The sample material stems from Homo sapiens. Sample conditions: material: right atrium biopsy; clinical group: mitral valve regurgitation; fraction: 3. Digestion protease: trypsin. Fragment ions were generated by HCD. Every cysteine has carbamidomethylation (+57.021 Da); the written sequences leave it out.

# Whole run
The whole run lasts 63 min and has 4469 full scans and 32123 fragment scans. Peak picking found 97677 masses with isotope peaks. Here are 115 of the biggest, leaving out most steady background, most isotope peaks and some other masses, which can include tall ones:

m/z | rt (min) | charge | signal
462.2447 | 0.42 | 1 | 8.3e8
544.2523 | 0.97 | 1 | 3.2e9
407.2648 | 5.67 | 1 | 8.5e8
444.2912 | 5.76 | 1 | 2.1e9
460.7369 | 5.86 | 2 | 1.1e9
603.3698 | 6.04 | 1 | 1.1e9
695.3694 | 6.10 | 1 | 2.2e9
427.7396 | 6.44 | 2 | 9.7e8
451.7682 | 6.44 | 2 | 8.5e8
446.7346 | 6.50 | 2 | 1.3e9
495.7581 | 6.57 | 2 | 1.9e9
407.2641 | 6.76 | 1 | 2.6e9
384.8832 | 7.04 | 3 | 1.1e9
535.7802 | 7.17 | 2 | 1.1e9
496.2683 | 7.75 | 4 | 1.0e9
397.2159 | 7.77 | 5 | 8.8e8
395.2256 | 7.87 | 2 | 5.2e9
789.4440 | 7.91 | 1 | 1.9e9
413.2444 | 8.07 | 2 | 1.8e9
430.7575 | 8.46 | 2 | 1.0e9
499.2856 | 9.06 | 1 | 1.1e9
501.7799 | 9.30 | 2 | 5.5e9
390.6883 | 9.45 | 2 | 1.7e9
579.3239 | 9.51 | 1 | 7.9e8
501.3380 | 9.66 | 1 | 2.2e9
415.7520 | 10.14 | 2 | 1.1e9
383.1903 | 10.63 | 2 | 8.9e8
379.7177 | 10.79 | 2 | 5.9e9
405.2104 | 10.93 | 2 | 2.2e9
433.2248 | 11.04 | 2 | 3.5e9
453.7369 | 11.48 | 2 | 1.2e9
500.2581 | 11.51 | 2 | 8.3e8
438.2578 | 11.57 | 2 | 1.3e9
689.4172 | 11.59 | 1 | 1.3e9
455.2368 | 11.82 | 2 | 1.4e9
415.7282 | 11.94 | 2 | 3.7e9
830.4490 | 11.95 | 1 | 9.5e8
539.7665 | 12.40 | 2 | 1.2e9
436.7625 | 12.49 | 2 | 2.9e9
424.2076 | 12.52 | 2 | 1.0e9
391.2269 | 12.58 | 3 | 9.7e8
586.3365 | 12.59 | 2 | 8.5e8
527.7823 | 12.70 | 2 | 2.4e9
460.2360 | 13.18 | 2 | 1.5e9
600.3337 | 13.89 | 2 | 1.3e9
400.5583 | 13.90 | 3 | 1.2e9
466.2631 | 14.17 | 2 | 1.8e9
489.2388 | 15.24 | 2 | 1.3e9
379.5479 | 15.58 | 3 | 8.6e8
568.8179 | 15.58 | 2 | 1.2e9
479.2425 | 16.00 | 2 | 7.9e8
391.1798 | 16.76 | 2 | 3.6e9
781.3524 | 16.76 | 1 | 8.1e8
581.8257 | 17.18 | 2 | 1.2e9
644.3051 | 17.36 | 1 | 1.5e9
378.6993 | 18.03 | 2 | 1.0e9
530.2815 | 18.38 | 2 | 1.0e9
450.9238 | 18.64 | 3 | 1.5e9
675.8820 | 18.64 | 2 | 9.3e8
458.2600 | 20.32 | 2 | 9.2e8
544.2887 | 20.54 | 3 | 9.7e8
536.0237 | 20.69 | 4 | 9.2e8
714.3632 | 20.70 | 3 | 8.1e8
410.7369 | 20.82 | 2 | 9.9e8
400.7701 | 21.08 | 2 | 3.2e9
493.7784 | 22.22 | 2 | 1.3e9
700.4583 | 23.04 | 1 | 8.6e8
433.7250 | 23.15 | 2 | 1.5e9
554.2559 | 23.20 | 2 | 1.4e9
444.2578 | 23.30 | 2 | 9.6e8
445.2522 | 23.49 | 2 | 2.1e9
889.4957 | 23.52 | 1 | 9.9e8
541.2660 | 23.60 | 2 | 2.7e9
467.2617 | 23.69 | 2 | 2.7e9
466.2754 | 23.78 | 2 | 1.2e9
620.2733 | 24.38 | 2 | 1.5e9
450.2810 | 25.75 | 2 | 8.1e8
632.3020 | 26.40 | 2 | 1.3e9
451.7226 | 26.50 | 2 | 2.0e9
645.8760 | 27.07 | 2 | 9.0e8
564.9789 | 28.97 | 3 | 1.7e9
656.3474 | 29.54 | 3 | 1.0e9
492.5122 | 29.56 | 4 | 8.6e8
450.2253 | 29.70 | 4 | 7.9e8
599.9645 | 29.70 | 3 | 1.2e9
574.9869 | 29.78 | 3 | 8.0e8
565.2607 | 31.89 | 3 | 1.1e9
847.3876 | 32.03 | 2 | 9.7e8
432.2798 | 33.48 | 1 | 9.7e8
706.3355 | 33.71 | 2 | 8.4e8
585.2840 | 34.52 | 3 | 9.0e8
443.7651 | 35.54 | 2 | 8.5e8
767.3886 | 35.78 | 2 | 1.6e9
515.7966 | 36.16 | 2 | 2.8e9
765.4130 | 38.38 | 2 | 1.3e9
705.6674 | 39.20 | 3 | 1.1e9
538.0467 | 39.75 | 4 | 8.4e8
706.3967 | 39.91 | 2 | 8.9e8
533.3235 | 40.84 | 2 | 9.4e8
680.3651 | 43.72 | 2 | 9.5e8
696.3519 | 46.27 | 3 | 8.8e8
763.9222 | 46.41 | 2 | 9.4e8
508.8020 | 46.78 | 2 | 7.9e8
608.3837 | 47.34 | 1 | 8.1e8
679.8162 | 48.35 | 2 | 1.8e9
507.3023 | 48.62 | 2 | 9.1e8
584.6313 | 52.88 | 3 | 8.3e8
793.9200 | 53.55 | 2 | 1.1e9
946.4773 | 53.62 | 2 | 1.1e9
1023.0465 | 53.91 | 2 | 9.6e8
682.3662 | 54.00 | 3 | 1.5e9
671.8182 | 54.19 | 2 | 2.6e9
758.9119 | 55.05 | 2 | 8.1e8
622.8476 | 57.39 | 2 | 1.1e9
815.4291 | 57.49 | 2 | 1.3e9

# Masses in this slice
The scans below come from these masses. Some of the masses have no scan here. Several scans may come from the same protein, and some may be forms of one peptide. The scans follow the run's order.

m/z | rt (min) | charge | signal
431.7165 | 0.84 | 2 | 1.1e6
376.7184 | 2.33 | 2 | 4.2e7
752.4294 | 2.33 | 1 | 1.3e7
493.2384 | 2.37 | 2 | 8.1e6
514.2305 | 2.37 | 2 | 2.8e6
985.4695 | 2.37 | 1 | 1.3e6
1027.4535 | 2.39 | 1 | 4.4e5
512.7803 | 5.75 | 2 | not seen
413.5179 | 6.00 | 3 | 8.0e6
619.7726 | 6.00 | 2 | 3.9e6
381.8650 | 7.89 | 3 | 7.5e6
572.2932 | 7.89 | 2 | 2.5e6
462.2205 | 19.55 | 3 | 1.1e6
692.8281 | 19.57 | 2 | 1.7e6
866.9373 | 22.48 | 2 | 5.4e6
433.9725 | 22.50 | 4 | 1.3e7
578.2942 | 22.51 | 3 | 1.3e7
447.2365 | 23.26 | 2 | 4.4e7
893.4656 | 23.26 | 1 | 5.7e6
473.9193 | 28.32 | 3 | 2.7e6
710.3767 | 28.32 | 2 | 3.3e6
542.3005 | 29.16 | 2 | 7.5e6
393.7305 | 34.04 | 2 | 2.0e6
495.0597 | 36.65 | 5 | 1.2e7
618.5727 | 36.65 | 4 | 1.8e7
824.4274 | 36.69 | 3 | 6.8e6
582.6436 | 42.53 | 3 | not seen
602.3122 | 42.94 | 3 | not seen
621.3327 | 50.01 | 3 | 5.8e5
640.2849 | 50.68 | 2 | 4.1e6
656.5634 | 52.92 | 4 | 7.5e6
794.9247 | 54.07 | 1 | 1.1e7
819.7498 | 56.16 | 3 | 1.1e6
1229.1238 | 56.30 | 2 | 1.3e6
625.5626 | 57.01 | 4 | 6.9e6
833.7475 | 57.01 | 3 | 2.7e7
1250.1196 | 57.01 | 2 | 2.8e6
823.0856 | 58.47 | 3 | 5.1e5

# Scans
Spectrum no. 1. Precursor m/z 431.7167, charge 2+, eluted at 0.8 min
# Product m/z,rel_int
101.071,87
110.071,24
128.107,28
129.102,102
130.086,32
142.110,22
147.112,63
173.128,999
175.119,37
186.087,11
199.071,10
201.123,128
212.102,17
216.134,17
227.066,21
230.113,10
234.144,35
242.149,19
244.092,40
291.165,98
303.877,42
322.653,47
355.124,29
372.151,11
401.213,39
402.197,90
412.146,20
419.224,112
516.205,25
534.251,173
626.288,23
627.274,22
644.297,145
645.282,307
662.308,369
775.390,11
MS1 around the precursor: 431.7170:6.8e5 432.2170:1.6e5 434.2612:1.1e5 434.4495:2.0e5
Top candidate: SLQDQGSK
P(correct): 0.99
From: Protein Hook homolog 3 (HOOK3, Q86VS8)
Interpreted peaks:
101.071: imm(Q)
129.102: y(1)-H2O
130.086: y(1)-NH3
147.112: y(1)
173.128: a(2)
186.087: QG internal
201.123: b(2)
216.134: y(2)-H2O
234.144: y(2)
242.149: LQ internal
244.092: QD internal
291.165: y(3)
322.653: y(6)-H2O 2+
372.151: QDQ internal
401.213: y(4)-H2O
402.197: y(4)-NH3
419.224: y(4)
534.251: y(5)
644.297: y(6)-H2O
645.282: y(6)-NH3
662.308: y(6)
775.390: y(7)

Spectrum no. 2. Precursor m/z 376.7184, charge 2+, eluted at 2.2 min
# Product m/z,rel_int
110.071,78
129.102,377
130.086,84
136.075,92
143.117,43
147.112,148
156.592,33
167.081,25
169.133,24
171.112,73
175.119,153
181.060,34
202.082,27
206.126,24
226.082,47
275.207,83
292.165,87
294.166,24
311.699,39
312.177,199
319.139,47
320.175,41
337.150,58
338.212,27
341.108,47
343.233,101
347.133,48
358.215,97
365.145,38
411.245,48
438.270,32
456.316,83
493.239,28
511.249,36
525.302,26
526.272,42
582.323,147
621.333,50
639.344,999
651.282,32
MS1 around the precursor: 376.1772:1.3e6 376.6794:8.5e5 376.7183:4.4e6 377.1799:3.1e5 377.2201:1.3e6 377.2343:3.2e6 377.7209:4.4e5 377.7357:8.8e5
Top candidate: IGGSYKK
P(correct): 0.99
From: Ceruloplasmin (CP, P00450)
Interpreted peaks:
129.102: y(1)-H2O
130.086: y(1)-NH3
136.075: imm(Y)
143.117: a(2)
147.112: y(1)
171.112: b(2)
202.082: GGS internal
275.207: y(2)
292.165: YK internal
320.175: y(6) 2+
365.145: GGSY internal
438.270: y(3)
525.302: y(4)
582.323: y(5)
621.333: y(6)-H2O
639.344: y(6)

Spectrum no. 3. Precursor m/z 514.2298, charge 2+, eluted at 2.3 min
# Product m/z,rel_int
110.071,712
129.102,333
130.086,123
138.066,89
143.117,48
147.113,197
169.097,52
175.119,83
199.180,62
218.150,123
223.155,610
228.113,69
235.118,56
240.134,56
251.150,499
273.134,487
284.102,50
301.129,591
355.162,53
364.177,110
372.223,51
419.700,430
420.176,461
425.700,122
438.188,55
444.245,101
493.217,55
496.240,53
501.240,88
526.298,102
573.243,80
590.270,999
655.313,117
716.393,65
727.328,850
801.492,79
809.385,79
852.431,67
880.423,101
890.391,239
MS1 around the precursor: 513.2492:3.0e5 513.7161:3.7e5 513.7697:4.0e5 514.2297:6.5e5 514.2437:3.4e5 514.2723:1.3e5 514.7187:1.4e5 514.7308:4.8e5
Top candidate: HYHPSCAR
P(correct): 0.99
From: Actin-binding LIM protein 1 (ABLIM1, O14639)
Interpreted peaks:
110.071: imm(H)
175.119: y(1)
235.118: HP internal
273.134: a(2)
301.129: b(2)
355.162: y(6)-H2O 2+
420.176: b(3)-H2O
438.188: b(3)
493.217: y(4)
573.243: y(5)-NH3
590.270: y(5)
727.328: y(6)
890.391: y(7)

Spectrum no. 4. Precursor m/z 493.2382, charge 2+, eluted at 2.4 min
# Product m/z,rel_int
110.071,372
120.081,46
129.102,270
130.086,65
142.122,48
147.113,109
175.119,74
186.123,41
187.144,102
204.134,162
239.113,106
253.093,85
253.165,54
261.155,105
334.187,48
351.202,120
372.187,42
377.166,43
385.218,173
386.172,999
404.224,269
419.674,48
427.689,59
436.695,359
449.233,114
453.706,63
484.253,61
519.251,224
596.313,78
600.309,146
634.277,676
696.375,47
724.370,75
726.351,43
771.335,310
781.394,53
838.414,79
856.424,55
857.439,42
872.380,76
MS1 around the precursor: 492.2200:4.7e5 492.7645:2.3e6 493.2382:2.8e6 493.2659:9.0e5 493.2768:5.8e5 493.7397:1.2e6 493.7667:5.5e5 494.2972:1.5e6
Top candidate: LTHDDTGAR
P(correct): 0.99
From: Presequence protease, mitochondrial (PITRM1, Q5JRX3)
Interpreted peaks:
110.071: imm(H)
175.119: y(1)
187.144: a(2)
239.113: TH internal
253.093: HD internal
334.187: b(3)-H2O
377.166: y(7)-H2O 2+
386.172: y(7) 2+
404.224: y(4)
427.689: y(8)-H2O 2+
436.695: y(8) 2+
519.251: y(5)
634.277: y(6)
771.335: y(7)
872.380: y(8)
Probably mixed in: IRDPNQGGK (2+), giving y(1) 147.113, y(2) 204.134, y(3) 261.155, b(3) 385.218, b(5) 596.313, y(6) 600.309, b(6) 724.370, b(7) 781.394, b(8) 838.414

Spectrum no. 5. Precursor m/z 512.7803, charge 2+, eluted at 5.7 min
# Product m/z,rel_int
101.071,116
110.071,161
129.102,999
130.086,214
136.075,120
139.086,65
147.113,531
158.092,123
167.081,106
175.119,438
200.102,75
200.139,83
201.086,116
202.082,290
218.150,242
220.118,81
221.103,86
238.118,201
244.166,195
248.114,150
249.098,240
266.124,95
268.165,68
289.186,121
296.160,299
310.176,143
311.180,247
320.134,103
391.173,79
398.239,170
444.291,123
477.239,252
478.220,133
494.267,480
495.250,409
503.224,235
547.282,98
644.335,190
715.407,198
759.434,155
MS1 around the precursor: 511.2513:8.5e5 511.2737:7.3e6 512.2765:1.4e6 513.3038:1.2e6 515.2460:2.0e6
Top candidate: QHAALAAQSK
P(correct): 0.60
From: Actin-binding LIM protein 1 (ABLIM1, O14639), if the peptide is right
Interpreted peaks:
101.071: a(1)
110.071: imm(H)
129.102: y(1)-H2O
130.086: y(1)-NH3
147.113: y(1)
248.114: b(2)-H2O
249.098: b(2)-NH3
266.124: b(2)
320.134: b(3)-NH3
391.173: b(4)-NH3
759.434: y(8)

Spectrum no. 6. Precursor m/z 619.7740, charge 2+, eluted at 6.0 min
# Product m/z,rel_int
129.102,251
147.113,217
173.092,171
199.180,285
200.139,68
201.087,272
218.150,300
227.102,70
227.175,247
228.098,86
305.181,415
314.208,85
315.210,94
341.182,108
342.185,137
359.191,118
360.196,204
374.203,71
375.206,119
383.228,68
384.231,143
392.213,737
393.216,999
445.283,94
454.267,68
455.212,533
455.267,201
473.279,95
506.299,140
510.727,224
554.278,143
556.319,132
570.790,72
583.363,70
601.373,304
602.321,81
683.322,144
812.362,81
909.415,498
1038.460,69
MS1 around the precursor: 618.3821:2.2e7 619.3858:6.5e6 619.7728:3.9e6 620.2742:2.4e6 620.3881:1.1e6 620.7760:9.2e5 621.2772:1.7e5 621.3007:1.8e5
Top candidate: AEEPEEGHQGR
P(correct): 0.99
From: Isoform 2 of Sarcalumenin (SRL, Q86TD4-1)
Interpreted peaks:
173.092: a(2)
201.087: b(2)
342.185: y(3)-H2O
360.196: y(3)
455.212: y(8) 2+
510.727: y(9)-H2O 2+
554.278: y(5)
683.322: y(6)
812.362: y(7)
909.415: y(8)
1038.460: y(9)

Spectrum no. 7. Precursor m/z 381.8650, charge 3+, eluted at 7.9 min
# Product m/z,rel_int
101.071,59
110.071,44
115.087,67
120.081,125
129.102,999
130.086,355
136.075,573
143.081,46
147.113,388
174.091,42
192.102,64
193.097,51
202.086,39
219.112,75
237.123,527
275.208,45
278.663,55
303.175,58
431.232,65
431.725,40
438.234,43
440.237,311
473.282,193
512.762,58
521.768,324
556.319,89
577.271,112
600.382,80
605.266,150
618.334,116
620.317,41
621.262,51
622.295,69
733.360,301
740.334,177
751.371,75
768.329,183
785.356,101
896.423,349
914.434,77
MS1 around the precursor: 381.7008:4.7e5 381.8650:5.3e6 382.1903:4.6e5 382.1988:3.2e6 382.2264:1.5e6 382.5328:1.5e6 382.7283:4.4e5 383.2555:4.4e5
Top candidate: TYDREGFKK
P(correct): 0.99
From: Diphosphoinositol polyphosphate phosphohydrolase 2 (NUDT4, Q9NZJ9) (or a close relative)
Interpreted peaks:
120.081: imm(F)
129.102: y(1)-H2O
130.086: y(1)-NH3
136.075: imm(Y)
147.113: y(1)
237.123: a(2)
275.208: y(2)
431.232: y(7)-H2O 2+
431.725: y(7)-NH3 2+
440.237: y(7) 2+
512.762: y(8)-H2O 2+
521.768: y(8) 2+

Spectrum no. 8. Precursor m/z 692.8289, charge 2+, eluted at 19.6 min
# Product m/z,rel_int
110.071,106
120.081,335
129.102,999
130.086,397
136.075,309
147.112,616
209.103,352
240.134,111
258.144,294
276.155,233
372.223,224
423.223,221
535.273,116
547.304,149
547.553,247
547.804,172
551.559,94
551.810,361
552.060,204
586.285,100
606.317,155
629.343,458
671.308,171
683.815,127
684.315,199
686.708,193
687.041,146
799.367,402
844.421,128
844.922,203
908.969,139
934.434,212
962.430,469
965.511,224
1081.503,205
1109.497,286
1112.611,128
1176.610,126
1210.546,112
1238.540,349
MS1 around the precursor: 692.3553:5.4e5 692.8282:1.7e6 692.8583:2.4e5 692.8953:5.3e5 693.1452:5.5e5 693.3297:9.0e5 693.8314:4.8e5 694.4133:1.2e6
Top candidate: EADRAQQYFEK
P(correct): 0.99
From: Formin-binding protein 1 (FNBP1, Q96RU3)
Interpreted peaks:
120.081: imm(F)
129.102: y(1)-H2O
130.086: y(1)-NH3
136.075: imm(Y)
147.112: y(1)
258.144: y(2)-H2O
276.155: y(2)
423.223: y(3)
535.273: y(8) 2+
586.285: y(4)
671.308: b(6)
683.815: p-H2O 2+
684.315: p-NH3 2+
799.367: b(7)
934.434: a(8)
962.430: b(8)
1081.503: a(9)
1109.497: b(9)
1210.546: a(10)
1238.540: b(10)

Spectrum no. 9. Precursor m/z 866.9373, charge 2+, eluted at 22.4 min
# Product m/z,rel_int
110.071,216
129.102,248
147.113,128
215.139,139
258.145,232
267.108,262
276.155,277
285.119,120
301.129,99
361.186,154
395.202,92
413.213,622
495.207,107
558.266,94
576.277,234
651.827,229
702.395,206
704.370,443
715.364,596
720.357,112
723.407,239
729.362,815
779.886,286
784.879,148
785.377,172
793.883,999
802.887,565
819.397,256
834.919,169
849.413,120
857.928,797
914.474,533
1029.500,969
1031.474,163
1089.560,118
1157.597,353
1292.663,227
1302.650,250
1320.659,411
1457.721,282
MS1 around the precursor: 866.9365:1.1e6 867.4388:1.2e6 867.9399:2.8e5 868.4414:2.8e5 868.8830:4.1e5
Top candidate: LTLSMRPDDKYHEK
P(correct): 0.99
From: Presequence protease, mitochondrial (PITRM1, Q5JRX3)
Interpreted peaks:
110.071: imm(H)
129.102: y(1)-H2O
147.113: y(1)
215.139: b(2)
258.145: y(2)-H2O
267.108: HE internal
276.155: y(2)
301.129: YH internal
395.202: y(3)-H2O
413.213: y(3)
558.266: y(4)-H2O
576.277: y(4)
651.827: b(11)-H2O 2+
702.395: b(6)
704.370: y(5)
720.357: b(12)-H2O 2+
729.362: b(12) 2+
784.879: b(13)-H2O 2+
785.377: b(13)-NH3 2+
793.883: b(13) 2+
819.397: y(6)
857.928: p-H2O 2+
914.474: b(8)
1029.500: b(9)
1031.474: y(8)
1157.597: b(10)
1292.663: a(11)
1302.650: b(11)-H2O
1320.659: b(11)
1457.721: b(12)

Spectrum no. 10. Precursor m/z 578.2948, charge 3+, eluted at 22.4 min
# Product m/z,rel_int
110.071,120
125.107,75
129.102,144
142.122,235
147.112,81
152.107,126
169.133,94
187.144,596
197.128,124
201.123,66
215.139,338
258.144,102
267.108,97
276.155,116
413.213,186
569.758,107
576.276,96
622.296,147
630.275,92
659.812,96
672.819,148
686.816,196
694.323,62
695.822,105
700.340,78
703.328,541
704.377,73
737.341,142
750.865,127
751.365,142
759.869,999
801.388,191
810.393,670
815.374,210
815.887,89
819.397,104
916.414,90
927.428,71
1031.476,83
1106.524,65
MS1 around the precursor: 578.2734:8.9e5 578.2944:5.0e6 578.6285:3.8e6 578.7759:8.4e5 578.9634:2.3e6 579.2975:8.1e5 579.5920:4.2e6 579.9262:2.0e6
The same neutral mass as scan 9, in a different charge state and at about the same time. Shared peaks include scan 9's b(2), y(1), y(2), y(3), y(4), y(5), y(6) and y(8).
Top candidate: LTLSMRPDDKYHEK
P(correct): 0.99
From: Presequence protease, mitochondrial (PITRM1, Q5JRX3)
Interpreted peaks:
110.071: imm(H)
129.102: y(1)-H2O
147.112: y(1)
187.144: a(2)
197.128: b(2)-H2O
201.123: LS internal
215.139: b(2)
258.144: y(2)-H2O
267.108: HE internal
276.155: y(2)
413.213: y(3)
576.276: y(4)
659.812: y(10) 2+
694.323: y(11)-H2O 2+
703.328: y(11) 2+
704.377: y(5)
750.865: y(12)-H2O 2+
751.365: y(12)-H2O 2+ isotope
759.869: y(12) 2+
801.388: y(6)-H2O
810.393: y(13) 2+
819.397: y(6)
916.414: y(7)-H2O
1031.476: y(8)

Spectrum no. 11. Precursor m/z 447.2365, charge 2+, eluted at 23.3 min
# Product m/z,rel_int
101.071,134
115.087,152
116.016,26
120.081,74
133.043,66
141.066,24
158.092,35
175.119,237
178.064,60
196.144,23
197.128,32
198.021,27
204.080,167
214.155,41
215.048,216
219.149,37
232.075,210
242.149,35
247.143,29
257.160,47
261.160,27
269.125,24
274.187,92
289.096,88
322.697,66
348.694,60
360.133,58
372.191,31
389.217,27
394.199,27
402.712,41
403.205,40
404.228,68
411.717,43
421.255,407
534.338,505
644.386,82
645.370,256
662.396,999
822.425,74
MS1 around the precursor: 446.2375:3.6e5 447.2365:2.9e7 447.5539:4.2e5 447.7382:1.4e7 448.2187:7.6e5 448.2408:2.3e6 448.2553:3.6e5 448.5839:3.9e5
Top candidate: ACQIFVR
P(correct): 0.99
From: Heterogeneous nuclear ribonucleoprotein M (HNRNPM, P52272)
Interpreted peaks:
101.071: imm(Q)
120.081: imm(F)
133.043: imm(C(cam))
158.092: y(1)-NH3
175.119: y(1)
204.080: a(2)
214.155: QI-CO internal
219.149: FV-CO internal
232.075: b(2)
242.149: QI internal
247.143: FV internal
257.160: y(2)-NH3
261.160: IF internal
274.187: y(2)
289.096: CQ internal
360.133: b(3)
389.217: QIF internal
403.205: y(6)-NH3 2+
404.228: y(3)-NH3
411.717: y(6) 2+
421.255: y(3)
534.338: y(4)
645.370: y(5)-NH3
662.396: y(5)
822.425: y(6)

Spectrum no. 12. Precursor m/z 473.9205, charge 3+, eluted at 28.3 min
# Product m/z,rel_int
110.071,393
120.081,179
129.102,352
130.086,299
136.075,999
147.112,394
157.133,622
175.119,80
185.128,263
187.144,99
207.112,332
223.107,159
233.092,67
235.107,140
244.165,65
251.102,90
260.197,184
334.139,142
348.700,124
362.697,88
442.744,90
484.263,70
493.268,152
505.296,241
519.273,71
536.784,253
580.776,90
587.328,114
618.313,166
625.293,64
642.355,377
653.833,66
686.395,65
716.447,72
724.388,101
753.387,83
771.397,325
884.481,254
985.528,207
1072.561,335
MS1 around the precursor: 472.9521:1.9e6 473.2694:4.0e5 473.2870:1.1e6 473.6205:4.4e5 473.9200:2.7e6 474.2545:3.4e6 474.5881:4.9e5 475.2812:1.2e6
Top candidate: LAYSTLEHGTSLK
P(correct): 0.99
From: Nuclear receptor coactivator 7 (NCOA7, Q8NI08)
Interpreted peaks:
110.071: imm(H)
129.102: y(1)-H2O
130.086: y(1)-NH3
136.075: imm(Y)
147.112: y(1)
157.133: a(2)
185.128: b(2)
207.112: AY-CO internal
223.107: YS-CO internal
233.092: YS-H2O internal
235.107: AY internal
251.102: YS internal
260.197: y(2)
442.744: y(8) 2+
484.263: y(9)-H2O 2+
493.268: y(9) 2+
505.296: y(5)
536.784: y(10) 2+
580.776: b(11) 2+
618.313: y(11) 2+
642.355: y(6)
653.833: y(12) 2+
753.387: y(7)-H2O
771.397: y(7)
884.481: y(8)
985.528: y(9)
1072.561: y(10)

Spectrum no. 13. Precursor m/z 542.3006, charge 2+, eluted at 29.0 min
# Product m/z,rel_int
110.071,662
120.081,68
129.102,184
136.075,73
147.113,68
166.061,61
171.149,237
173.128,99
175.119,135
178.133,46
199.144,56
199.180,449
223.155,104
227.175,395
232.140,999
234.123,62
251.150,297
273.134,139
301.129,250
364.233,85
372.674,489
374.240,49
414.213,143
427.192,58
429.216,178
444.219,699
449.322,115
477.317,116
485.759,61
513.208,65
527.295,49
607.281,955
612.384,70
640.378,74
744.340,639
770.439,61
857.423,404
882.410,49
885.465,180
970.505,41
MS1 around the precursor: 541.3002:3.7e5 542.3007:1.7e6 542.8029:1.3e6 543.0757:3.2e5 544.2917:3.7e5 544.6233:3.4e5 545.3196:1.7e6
Top candidate: LLLHYPDGR
P(correct): 0.99
From: Isoform 2 of Sarcalumenin (SRL, Q86TD4-1)
Interpreted peaks:
110.071: imm(H)
136.075: imm(Y)
175.119: y(1)
199.180: a(2)
223.155: LH-CO internal
227.175: b(2)
232.140: y(2)
251.150: LH internal
273.134: HY-CO internal
301.129: HY internal
364.233: LLH internal
372.674: y(6) 2+
414.213: LHY internal
427.192: y(4)-NH3
429.216: y(7) 2+
444.219: y(4)
449.322: a(4)
477.317: b(4)
485.759: y(8) 2+
513.208: HYPD internal
527.295: LLHY internal
607.281: y(5)
612.384: a(5)
640.378: b(5)
744.340: y(6)
857.423: y(7)
970.505: y(8)

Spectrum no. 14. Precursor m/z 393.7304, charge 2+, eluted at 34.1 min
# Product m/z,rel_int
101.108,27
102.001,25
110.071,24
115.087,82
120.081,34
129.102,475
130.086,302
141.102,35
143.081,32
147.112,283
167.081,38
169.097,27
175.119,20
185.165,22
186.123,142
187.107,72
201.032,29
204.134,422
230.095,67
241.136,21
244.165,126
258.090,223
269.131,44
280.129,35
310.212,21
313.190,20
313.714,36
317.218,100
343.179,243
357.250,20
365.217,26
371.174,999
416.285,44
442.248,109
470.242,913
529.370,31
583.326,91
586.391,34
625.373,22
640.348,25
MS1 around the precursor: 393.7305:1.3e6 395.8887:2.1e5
Top candidate: unassigned

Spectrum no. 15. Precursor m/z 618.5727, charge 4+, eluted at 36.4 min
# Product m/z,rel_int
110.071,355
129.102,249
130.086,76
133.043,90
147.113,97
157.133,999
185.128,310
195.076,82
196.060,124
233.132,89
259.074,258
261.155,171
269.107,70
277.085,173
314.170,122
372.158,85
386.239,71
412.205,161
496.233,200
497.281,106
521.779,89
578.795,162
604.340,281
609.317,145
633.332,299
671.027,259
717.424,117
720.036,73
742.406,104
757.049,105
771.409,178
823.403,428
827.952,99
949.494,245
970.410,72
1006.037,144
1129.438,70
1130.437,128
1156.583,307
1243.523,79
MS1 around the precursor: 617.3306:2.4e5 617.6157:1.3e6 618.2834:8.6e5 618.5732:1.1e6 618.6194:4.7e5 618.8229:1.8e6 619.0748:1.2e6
Top candidate: AIEM(+15.99)LGGELGSKIPVHPNDHVNK
P(correct): 0.99
From: Fumarate hydratase, mitochondrial (FH, P07954)
Interpreted peaks:
110.071: imm(H)
129.102: y(1)-H2O
130.086: y(1)-NH3
147.113: y(1)
157.133: a(2)
185.128: b(2)
259.074: EM(+15.99)-H2O internal
261.155: y(2)
277.085: EM(+15.99) internal
314.170: b(3)
386.239: LGSK internal
412.205: y(7) 2+
497.281: y(4)
578.795: y(10) 2+
633.332: y(18) 3+
671.027: y(19) 3+
720.036: y(20) 3+
771.409: y(14) 2+
823.403: y(7)
827.952: y(15) 2+
949.494: y(18) 2+
1006.037: y(19) 2+
1156.583: y(10)

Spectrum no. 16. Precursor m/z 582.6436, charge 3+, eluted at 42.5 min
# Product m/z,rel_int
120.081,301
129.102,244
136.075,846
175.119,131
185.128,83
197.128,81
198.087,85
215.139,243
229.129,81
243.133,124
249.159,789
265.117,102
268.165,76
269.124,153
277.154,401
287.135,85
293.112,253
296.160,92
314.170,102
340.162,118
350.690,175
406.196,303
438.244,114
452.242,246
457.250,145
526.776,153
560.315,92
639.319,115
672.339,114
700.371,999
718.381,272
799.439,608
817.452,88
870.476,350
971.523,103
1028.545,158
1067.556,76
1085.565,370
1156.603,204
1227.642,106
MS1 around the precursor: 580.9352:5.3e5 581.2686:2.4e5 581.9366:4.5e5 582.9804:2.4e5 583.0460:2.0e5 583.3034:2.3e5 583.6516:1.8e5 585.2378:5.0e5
Top candidate: IYELAAGGTAVGT(-18.01)GLNTR
P(correct): 0.85
From: Fumarate hydratase, mitochondrial (FH, P07954)
Interpreted peaks:
136.075: imm(Y)
175.119: y(1)
185.128: LA internal
198.087: GT(-18.01)G internal
215.139: EL-CO internal
243.133: EL internal
249.159: a(2)
265.117: YE-CO internal
277.154: b(2)
287.135: AGGT internal
293.112: YE internal
296.160: ELA-H2O internal
314.170: ELA internal
350.690: y(7) 2+
406.196: b(3)
560.315: y(5)
700.371: y(7)
718.381: b(7)
799.439: y(8)
870.476: y(9)
971.523: y(10)
1028.545: y(11)
1067.556: y(12)-H2O
1085.565: y(12)
1156.603: y(13)
1227.642: y(14)

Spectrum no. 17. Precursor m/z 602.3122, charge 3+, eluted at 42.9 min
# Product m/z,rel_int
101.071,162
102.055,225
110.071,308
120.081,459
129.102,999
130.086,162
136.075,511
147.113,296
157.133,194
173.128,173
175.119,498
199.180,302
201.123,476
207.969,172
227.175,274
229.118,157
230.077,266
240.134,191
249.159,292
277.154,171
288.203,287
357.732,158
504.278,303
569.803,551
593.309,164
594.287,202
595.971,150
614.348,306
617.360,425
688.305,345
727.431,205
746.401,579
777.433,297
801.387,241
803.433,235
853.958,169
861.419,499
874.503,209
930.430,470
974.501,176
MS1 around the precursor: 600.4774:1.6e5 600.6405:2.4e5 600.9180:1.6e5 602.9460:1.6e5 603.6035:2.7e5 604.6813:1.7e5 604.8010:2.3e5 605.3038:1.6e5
Top candidate: IRCEELEKEISELR with an M+1 precursor
P(correct): 0.99
From: Protein Hook homolog 3 (HOOK3, Q86VS8)
Interpreted peaks:
102.055: imm(E)
175.119: y(1)
288.203: y(2)
504.278: y(4)
594.287: b(9) 2+
595.971: p-H2O 3+
617.360: y(5)
688.305: b(5)
746.401: y(6)
801.387: b(6)
874.503: y(7)
930.430: b(7)

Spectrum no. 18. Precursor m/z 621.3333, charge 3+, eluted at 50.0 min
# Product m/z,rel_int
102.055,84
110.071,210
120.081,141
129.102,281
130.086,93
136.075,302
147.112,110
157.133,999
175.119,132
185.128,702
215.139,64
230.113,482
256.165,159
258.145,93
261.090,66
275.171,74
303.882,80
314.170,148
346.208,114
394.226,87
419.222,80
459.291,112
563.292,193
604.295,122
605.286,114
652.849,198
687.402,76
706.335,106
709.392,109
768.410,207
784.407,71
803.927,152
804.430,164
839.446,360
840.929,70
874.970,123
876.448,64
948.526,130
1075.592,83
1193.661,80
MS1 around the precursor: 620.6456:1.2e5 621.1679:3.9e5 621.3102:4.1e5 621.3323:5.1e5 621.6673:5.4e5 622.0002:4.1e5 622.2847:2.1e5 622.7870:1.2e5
Top candidate: AIEMLGGELGSKIPVHPN
P(correct): 0.90
From: Fumarate hydratase, mitochondrial (FH, P07954)
Interpreted peaks:
102.055: imm(E)
110.071: imm(H)
157.133: a(2)
185.128: b(2)
230.113: y(2)
258.145: LGS internal
261.090: EM internal
314.170: b(3)
394.226: y(7)-NH3 2+
563.292: y(5)
652.849: y(13) 2+
709.392: y(14) 2+
948.526: y(9)

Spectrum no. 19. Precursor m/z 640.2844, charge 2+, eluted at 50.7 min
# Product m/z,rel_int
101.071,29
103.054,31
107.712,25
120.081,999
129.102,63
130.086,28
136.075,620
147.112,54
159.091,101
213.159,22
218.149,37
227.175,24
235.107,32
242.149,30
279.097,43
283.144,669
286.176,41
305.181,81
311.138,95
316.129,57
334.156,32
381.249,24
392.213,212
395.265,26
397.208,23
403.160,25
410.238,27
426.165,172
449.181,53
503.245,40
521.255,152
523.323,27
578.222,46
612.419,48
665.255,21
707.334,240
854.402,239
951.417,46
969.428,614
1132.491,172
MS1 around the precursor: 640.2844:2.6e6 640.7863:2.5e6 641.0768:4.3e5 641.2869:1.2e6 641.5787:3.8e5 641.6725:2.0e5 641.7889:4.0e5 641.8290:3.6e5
Top candidate: FYDFWESSAK
P(correct): 0.99
From: Serine/threonine-protein kinase WNK2 (WNK2, Q9Y3S1)
Interpreted peaks:
120.081: imm(F)
129.102: y(1)-H2O
130.086: y(1)-NH3
136.075: imm(Y)
147.112: y(1)
159.091: imm(W)
218.149: y(2)
279.097: YD internal
283.144: a(2)
305.181: y(3)
311.138: b(2)
316.129: WE internal
334.156: FW internal
392.213: y(4)
403.160: WES internal
426.165: b(3)
449.181: DFW internal
503.245: y(5)-H2O
521.255: y(5)
578.222: DFWE internal
707.334: y(6)
854.402: y(7)
951.417: y(8)-H2O
969.428: y(8)
1132.491: y(9)

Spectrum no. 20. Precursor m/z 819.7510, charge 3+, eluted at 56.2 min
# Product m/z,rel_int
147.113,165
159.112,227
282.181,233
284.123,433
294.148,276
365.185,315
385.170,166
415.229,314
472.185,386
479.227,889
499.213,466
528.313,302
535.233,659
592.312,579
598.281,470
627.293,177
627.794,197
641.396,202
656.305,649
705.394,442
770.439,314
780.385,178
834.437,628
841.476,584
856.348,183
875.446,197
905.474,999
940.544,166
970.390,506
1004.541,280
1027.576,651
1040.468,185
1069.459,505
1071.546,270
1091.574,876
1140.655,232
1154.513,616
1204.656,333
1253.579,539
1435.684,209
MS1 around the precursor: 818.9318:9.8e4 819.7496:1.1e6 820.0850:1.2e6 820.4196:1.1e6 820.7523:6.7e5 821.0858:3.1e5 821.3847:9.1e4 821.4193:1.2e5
Top candidate: LAPAN(+0.98)GMPTGENVISVAELINAM(+15.99)K
P(correct): 0.90
From: Mitochondrial proton/calcium exchanger protein (LETM1, O95202)
Interpreted peaks:
147.113: y(1)
282.181: b(3)
284.123: PAN(+0.98) internal
294.148: y(2)
365.185: y(3)
385.170: PTGE internal
415.229: y(4)-CH4SO
472.185: PAN(+0.98)GM internal
479.227: y(4)
499.213: PTGEN internal
528.313: y(5)-CH4SO
592.312: y(5)
598.281: PTGENV internal
641.396: y(6)-CH4SO
656.305: b(7)
705.394: y(6)
770.439: y(7)-CH4SO
834.437: y(7)
841.476: y(8)-CH4SO
905.474: y(8)
940.544: y(9)-CH4SO
1004.541: y(9)
1027.576: y(10)-CH4SO
1040.468: b(11)
1091.574: y(10)
1140.655: y(11)-CH4SO
1154.513: b(12)
1204.656: y(11)
1253.579: b(13)
1435.684: b(15)-H2O

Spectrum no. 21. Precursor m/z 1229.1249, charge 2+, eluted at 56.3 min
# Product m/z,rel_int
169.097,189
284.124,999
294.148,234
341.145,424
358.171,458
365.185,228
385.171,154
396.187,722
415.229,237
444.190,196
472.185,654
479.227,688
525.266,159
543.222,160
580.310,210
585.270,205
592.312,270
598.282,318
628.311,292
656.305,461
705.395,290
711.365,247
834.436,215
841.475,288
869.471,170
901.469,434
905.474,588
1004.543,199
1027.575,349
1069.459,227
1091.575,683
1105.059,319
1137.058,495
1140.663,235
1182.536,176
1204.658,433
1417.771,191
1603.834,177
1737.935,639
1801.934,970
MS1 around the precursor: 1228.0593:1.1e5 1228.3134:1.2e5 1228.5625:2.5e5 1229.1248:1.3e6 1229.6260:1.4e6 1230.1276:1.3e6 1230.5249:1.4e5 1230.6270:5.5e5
Same neutral mass as scan 20, in a different charge state and at about the same time. Shared peaks include that scan's y(4), y(5), y(6), y(7), y(8), y(9), y(10) and y(11).
Top candidate: LAPAN(+0.98)GMPTGENVISVAELINAM(+15.99)K
P(correct): 0.90
From: Mitochondrial proton/calcium exchanger protein (LETM1, O95202)
Interpreted peaks:
169.097: AP internal
284.124: PAN(+0.98) internal
294.148: y(2)
341.145: PAN(+0.98)G internal
365.185: y(3)
385.171: PTGE internal
415.229: y(4)-CH4SO
472.185: PAN(+0.98)GM internal
479.227: y(4)
525.266: b(6)
592.312: y(5)
598.282: PTGENV internal
628.311: a(7)
656.305: b(7)
705.395: y(6)
834.436: y(7)
841.475: y(8)-CH4SO
869.471: y(17)-CH4SO 2+
901.469: y(17) 2+
905.474: y(8)
1004.543: y(9)
1027.575: y(10)-CH4SO
1091.575: y(10)
1105.059: y(22)-CH4SO 2+
1137.058: y(22) 2+
1140.663: y(11)-CH4SO
1204.658: y(11)
1417.771: y(13)
1603.834: y(15)
1737.935: y(17)-CH4SO
1801.934: y(17)

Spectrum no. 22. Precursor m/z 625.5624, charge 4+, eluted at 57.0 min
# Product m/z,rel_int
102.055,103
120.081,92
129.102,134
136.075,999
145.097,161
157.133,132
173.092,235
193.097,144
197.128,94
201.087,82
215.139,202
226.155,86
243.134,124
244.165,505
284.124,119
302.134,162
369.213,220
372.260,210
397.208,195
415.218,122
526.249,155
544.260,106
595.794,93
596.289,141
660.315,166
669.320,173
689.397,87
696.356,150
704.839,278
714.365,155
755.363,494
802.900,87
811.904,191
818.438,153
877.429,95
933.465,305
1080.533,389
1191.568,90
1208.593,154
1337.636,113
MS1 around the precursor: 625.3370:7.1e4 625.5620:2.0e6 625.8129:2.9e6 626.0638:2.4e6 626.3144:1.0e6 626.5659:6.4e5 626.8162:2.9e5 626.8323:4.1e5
Top candidate: ETAIELGYLTAEQFDEW(+31.99)VKPK
P(correct): 0.85
From: Fumarate hydratase, mitochondrial (FH, P07954)
Interpreted peaks:
102.055: a(1)
120.081: imm(F)
129.102: y(1)-H2O
136.075: imm(Y)
145.097: TA-CO internal
173.092: TA internal
197.128: LT-H2O internal
201.087: AE internal
215.139: LT internal
226.155: y(2)-H2O
243.134: IE internal
244.165: y(2)
284.124: b(3)-H2O
302.134: b(3)
372.260: y(3)
397.208: b(4)-H2O
415.218: b(4)
526.249: b(5)-H2O
544.260: b(5)
595.794: y(9)-H2O 2+
596.289: y(9)-NH3 2+
660.315: y(10)-H2O 2+
669.320: y(10) 2+
689.397: y(5)
696.356: b(7)-H2O
704.839: y(11) 2+
714.365: b(7)
755.363: y(12) 2+
802.900: y(13)-H2O 2+
811.904: y(13) 2+
818.438: y(6)
877.429: b(8)
933.465: y(7)
1080.533: y(8)
1191.568: y(9)-NH3
1208.593: y(9)
1337.636: y(10)

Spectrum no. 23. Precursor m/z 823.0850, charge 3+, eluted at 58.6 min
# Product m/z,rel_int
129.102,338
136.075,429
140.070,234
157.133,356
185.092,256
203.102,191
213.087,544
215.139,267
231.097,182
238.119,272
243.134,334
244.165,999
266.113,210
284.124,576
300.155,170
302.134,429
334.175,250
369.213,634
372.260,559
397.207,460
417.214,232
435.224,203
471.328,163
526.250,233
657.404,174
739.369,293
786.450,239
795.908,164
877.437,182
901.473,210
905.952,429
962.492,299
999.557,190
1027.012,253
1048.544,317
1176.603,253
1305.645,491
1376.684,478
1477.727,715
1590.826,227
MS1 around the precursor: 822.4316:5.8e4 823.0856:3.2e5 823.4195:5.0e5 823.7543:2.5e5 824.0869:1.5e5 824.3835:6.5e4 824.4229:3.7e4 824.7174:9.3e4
Compared with scan 22, the neutral mass is about 31.99 Da lighter. Recurring here: scan 22's b(3), b(8), y(2) and y(3). Moved by the same mass: that scan's y(5) to 657.404, y(6) to 786.450, y(7) to 901.473, y(8) to 1048.544, y(9) to 1176.603.
Top candidate: ETAIELGYLTAEQFDEWVKPK
P(correct): 0.99
From: Fumarate hydratase, mitochondrial (FH, P07954)
Interpreted peaks:
129.102: y(1)-H2O
136.075: imm(Y)
203.102: a(2)
213.087: b(2)-H2O
215.139: LT internal
231.097: b(2)
243.134: IE internal
244.165: y(2)
284.124: b(3)-H2O
300.155: ELG internal
302.134: b(3)
334.175: LGY internal
372.260: y(3)
397.207: b(4)-H2O
435.224: GYLT internal
471.328: y(4)
526.250: b(5)-H2O
657.404: y(5)
739.369: y(12) 2+
786.450: y(6)
795.908: y(13) 2+
877.437: b(8)
901.473: y(7)
905.952: y(15) 2+
962.492: y(16) 2+
1027.012: y(17) 2+
1048.544: y(8)
1176.603: y(9)
1305.645: y(10)
1376.684: y(11)
1477.727: y(12)
1590.826: y(13)

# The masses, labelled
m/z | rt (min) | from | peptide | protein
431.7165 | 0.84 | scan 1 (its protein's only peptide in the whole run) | SLQDQGSK | HOOK3 (rests on one peptide)
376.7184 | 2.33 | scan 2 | IGGSYKK | CP
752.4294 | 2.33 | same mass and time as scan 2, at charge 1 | IGGSYKK | CP
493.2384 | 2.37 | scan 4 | LTHDDTGAR | PITRM1
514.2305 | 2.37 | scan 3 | HYHPSCAR | ABLIM1
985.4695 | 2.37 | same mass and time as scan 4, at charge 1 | LTHDDTGAR | PITRM1
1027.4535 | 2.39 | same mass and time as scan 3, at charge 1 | HYHPSCAR | ABLIM1
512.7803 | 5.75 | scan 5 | QHAALAAQSK (uncertain) | ABLIM1, if the peptide is right
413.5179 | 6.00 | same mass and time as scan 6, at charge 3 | AEEPEEGHQGR | SRL
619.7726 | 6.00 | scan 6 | AEEPEEGHQGR | SRL
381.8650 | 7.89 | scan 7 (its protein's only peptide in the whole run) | TYDREGFKK | NUDT4 (or a close relative) (rests on one peptide)
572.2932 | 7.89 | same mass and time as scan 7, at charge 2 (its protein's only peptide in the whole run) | TYDREGFKK | NUDT4 (or a close relative) (rests on one peptide)
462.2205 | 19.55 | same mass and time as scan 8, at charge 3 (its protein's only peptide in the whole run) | EADRAQQYFEK | FNBP1 (rests on one peptide)
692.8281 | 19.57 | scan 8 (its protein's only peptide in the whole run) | EADRAQQYFEK | FNBP1 (rests on one peptide)
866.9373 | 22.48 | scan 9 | LTLSMRPDDKYHEK | PITRM1
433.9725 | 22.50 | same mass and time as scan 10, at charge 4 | LTLSMRPDDKYHEK | PITRM1
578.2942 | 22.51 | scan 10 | LTLSMRPDDKYHEK | PITRM1
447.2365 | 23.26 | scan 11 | ACQIFVR | HNRNPM
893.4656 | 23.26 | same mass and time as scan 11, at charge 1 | ACQIFVR | HNRNPM
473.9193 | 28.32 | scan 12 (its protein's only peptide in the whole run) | LAYSTLEHGTSLK | NCOA7 (rests on one peptide)
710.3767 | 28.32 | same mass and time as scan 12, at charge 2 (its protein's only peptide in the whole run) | LAYSTLEHGTSLK | NCOA7 (rests on one peptide)
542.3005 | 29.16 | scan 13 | LLLHYPDGR | SRL
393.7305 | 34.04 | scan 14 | unassigned | -
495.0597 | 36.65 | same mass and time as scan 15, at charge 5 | AIEM(+15.99)LGGELGSKIPVHPNDHVNK | FH
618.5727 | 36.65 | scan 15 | AIEM(+15.99)LGGELGSKIPVHPNDHVNK | FH
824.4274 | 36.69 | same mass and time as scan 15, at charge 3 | AIEM(+15.99)LGGELGSKIPVHPNDHVNK | FH
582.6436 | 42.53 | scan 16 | IYELAAGGTAVGT(-18.01)GLNTR | FH
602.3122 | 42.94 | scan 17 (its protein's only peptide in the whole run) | IRCEELEKEISELR with an M+1 precursor | HOOK3 (rests on one peptide)
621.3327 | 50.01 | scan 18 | AIEMLGGELGSKIPVHPN | FH
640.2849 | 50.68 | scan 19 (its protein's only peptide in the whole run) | FYDFWESSAK | WNK2 (rests on one peptide)
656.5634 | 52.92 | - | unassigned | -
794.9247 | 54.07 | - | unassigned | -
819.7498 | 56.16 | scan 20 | LAPAN(+0.98)GMPTGENVISVAELINAM(+15.99)K | LETM1
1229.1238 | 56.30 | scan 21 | LAPAN(+0.98)GMPTGENVISVAELINAM(+15.99)K | LETM1
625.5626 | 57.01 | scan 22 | ETAIELGYLTAEQFDEW(+31.99)VKPK | FH
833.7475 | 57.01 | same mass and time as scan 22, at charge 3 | ETAIELGYLTAEQFDEW(+31.99)VKPK | FH
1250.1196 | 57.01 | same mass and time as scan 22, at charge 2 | ETAIELGYLTAEQFDEW(+31.99)VKPK | FH
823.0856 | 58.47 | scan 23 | ETAIELGYLTAEQFDEWVKPK | FH

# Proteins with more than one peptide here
- Scans 1 and 17: 2 peptides of Protein Hook homolog 3 (HOOK3, Q86VS8). These scans cover residues 270-283 and 530-537 of its 718 residues.
- Scans 4, 9 and 10: 2 peptides of Presequence protease, mitochondrial (PITRM1, Q5JRX3). These scans cover residues 67-75 and 500-513 of its 1037 residues.
- Scans 6 and 13: 2 peptides of Isoform 2 of Sarcalumenin (SRL, Q86TD4-1). These scans cover residues 66-74 and 461-471 of its 932 residues.
- Scans 15, 16, 18, 22 and 23: 4 peptides of Fumarate hydratase, mitochondrial (FH, P07954). These scans cover residues 161-183, 269-286 and 484-504 of its 510 residues.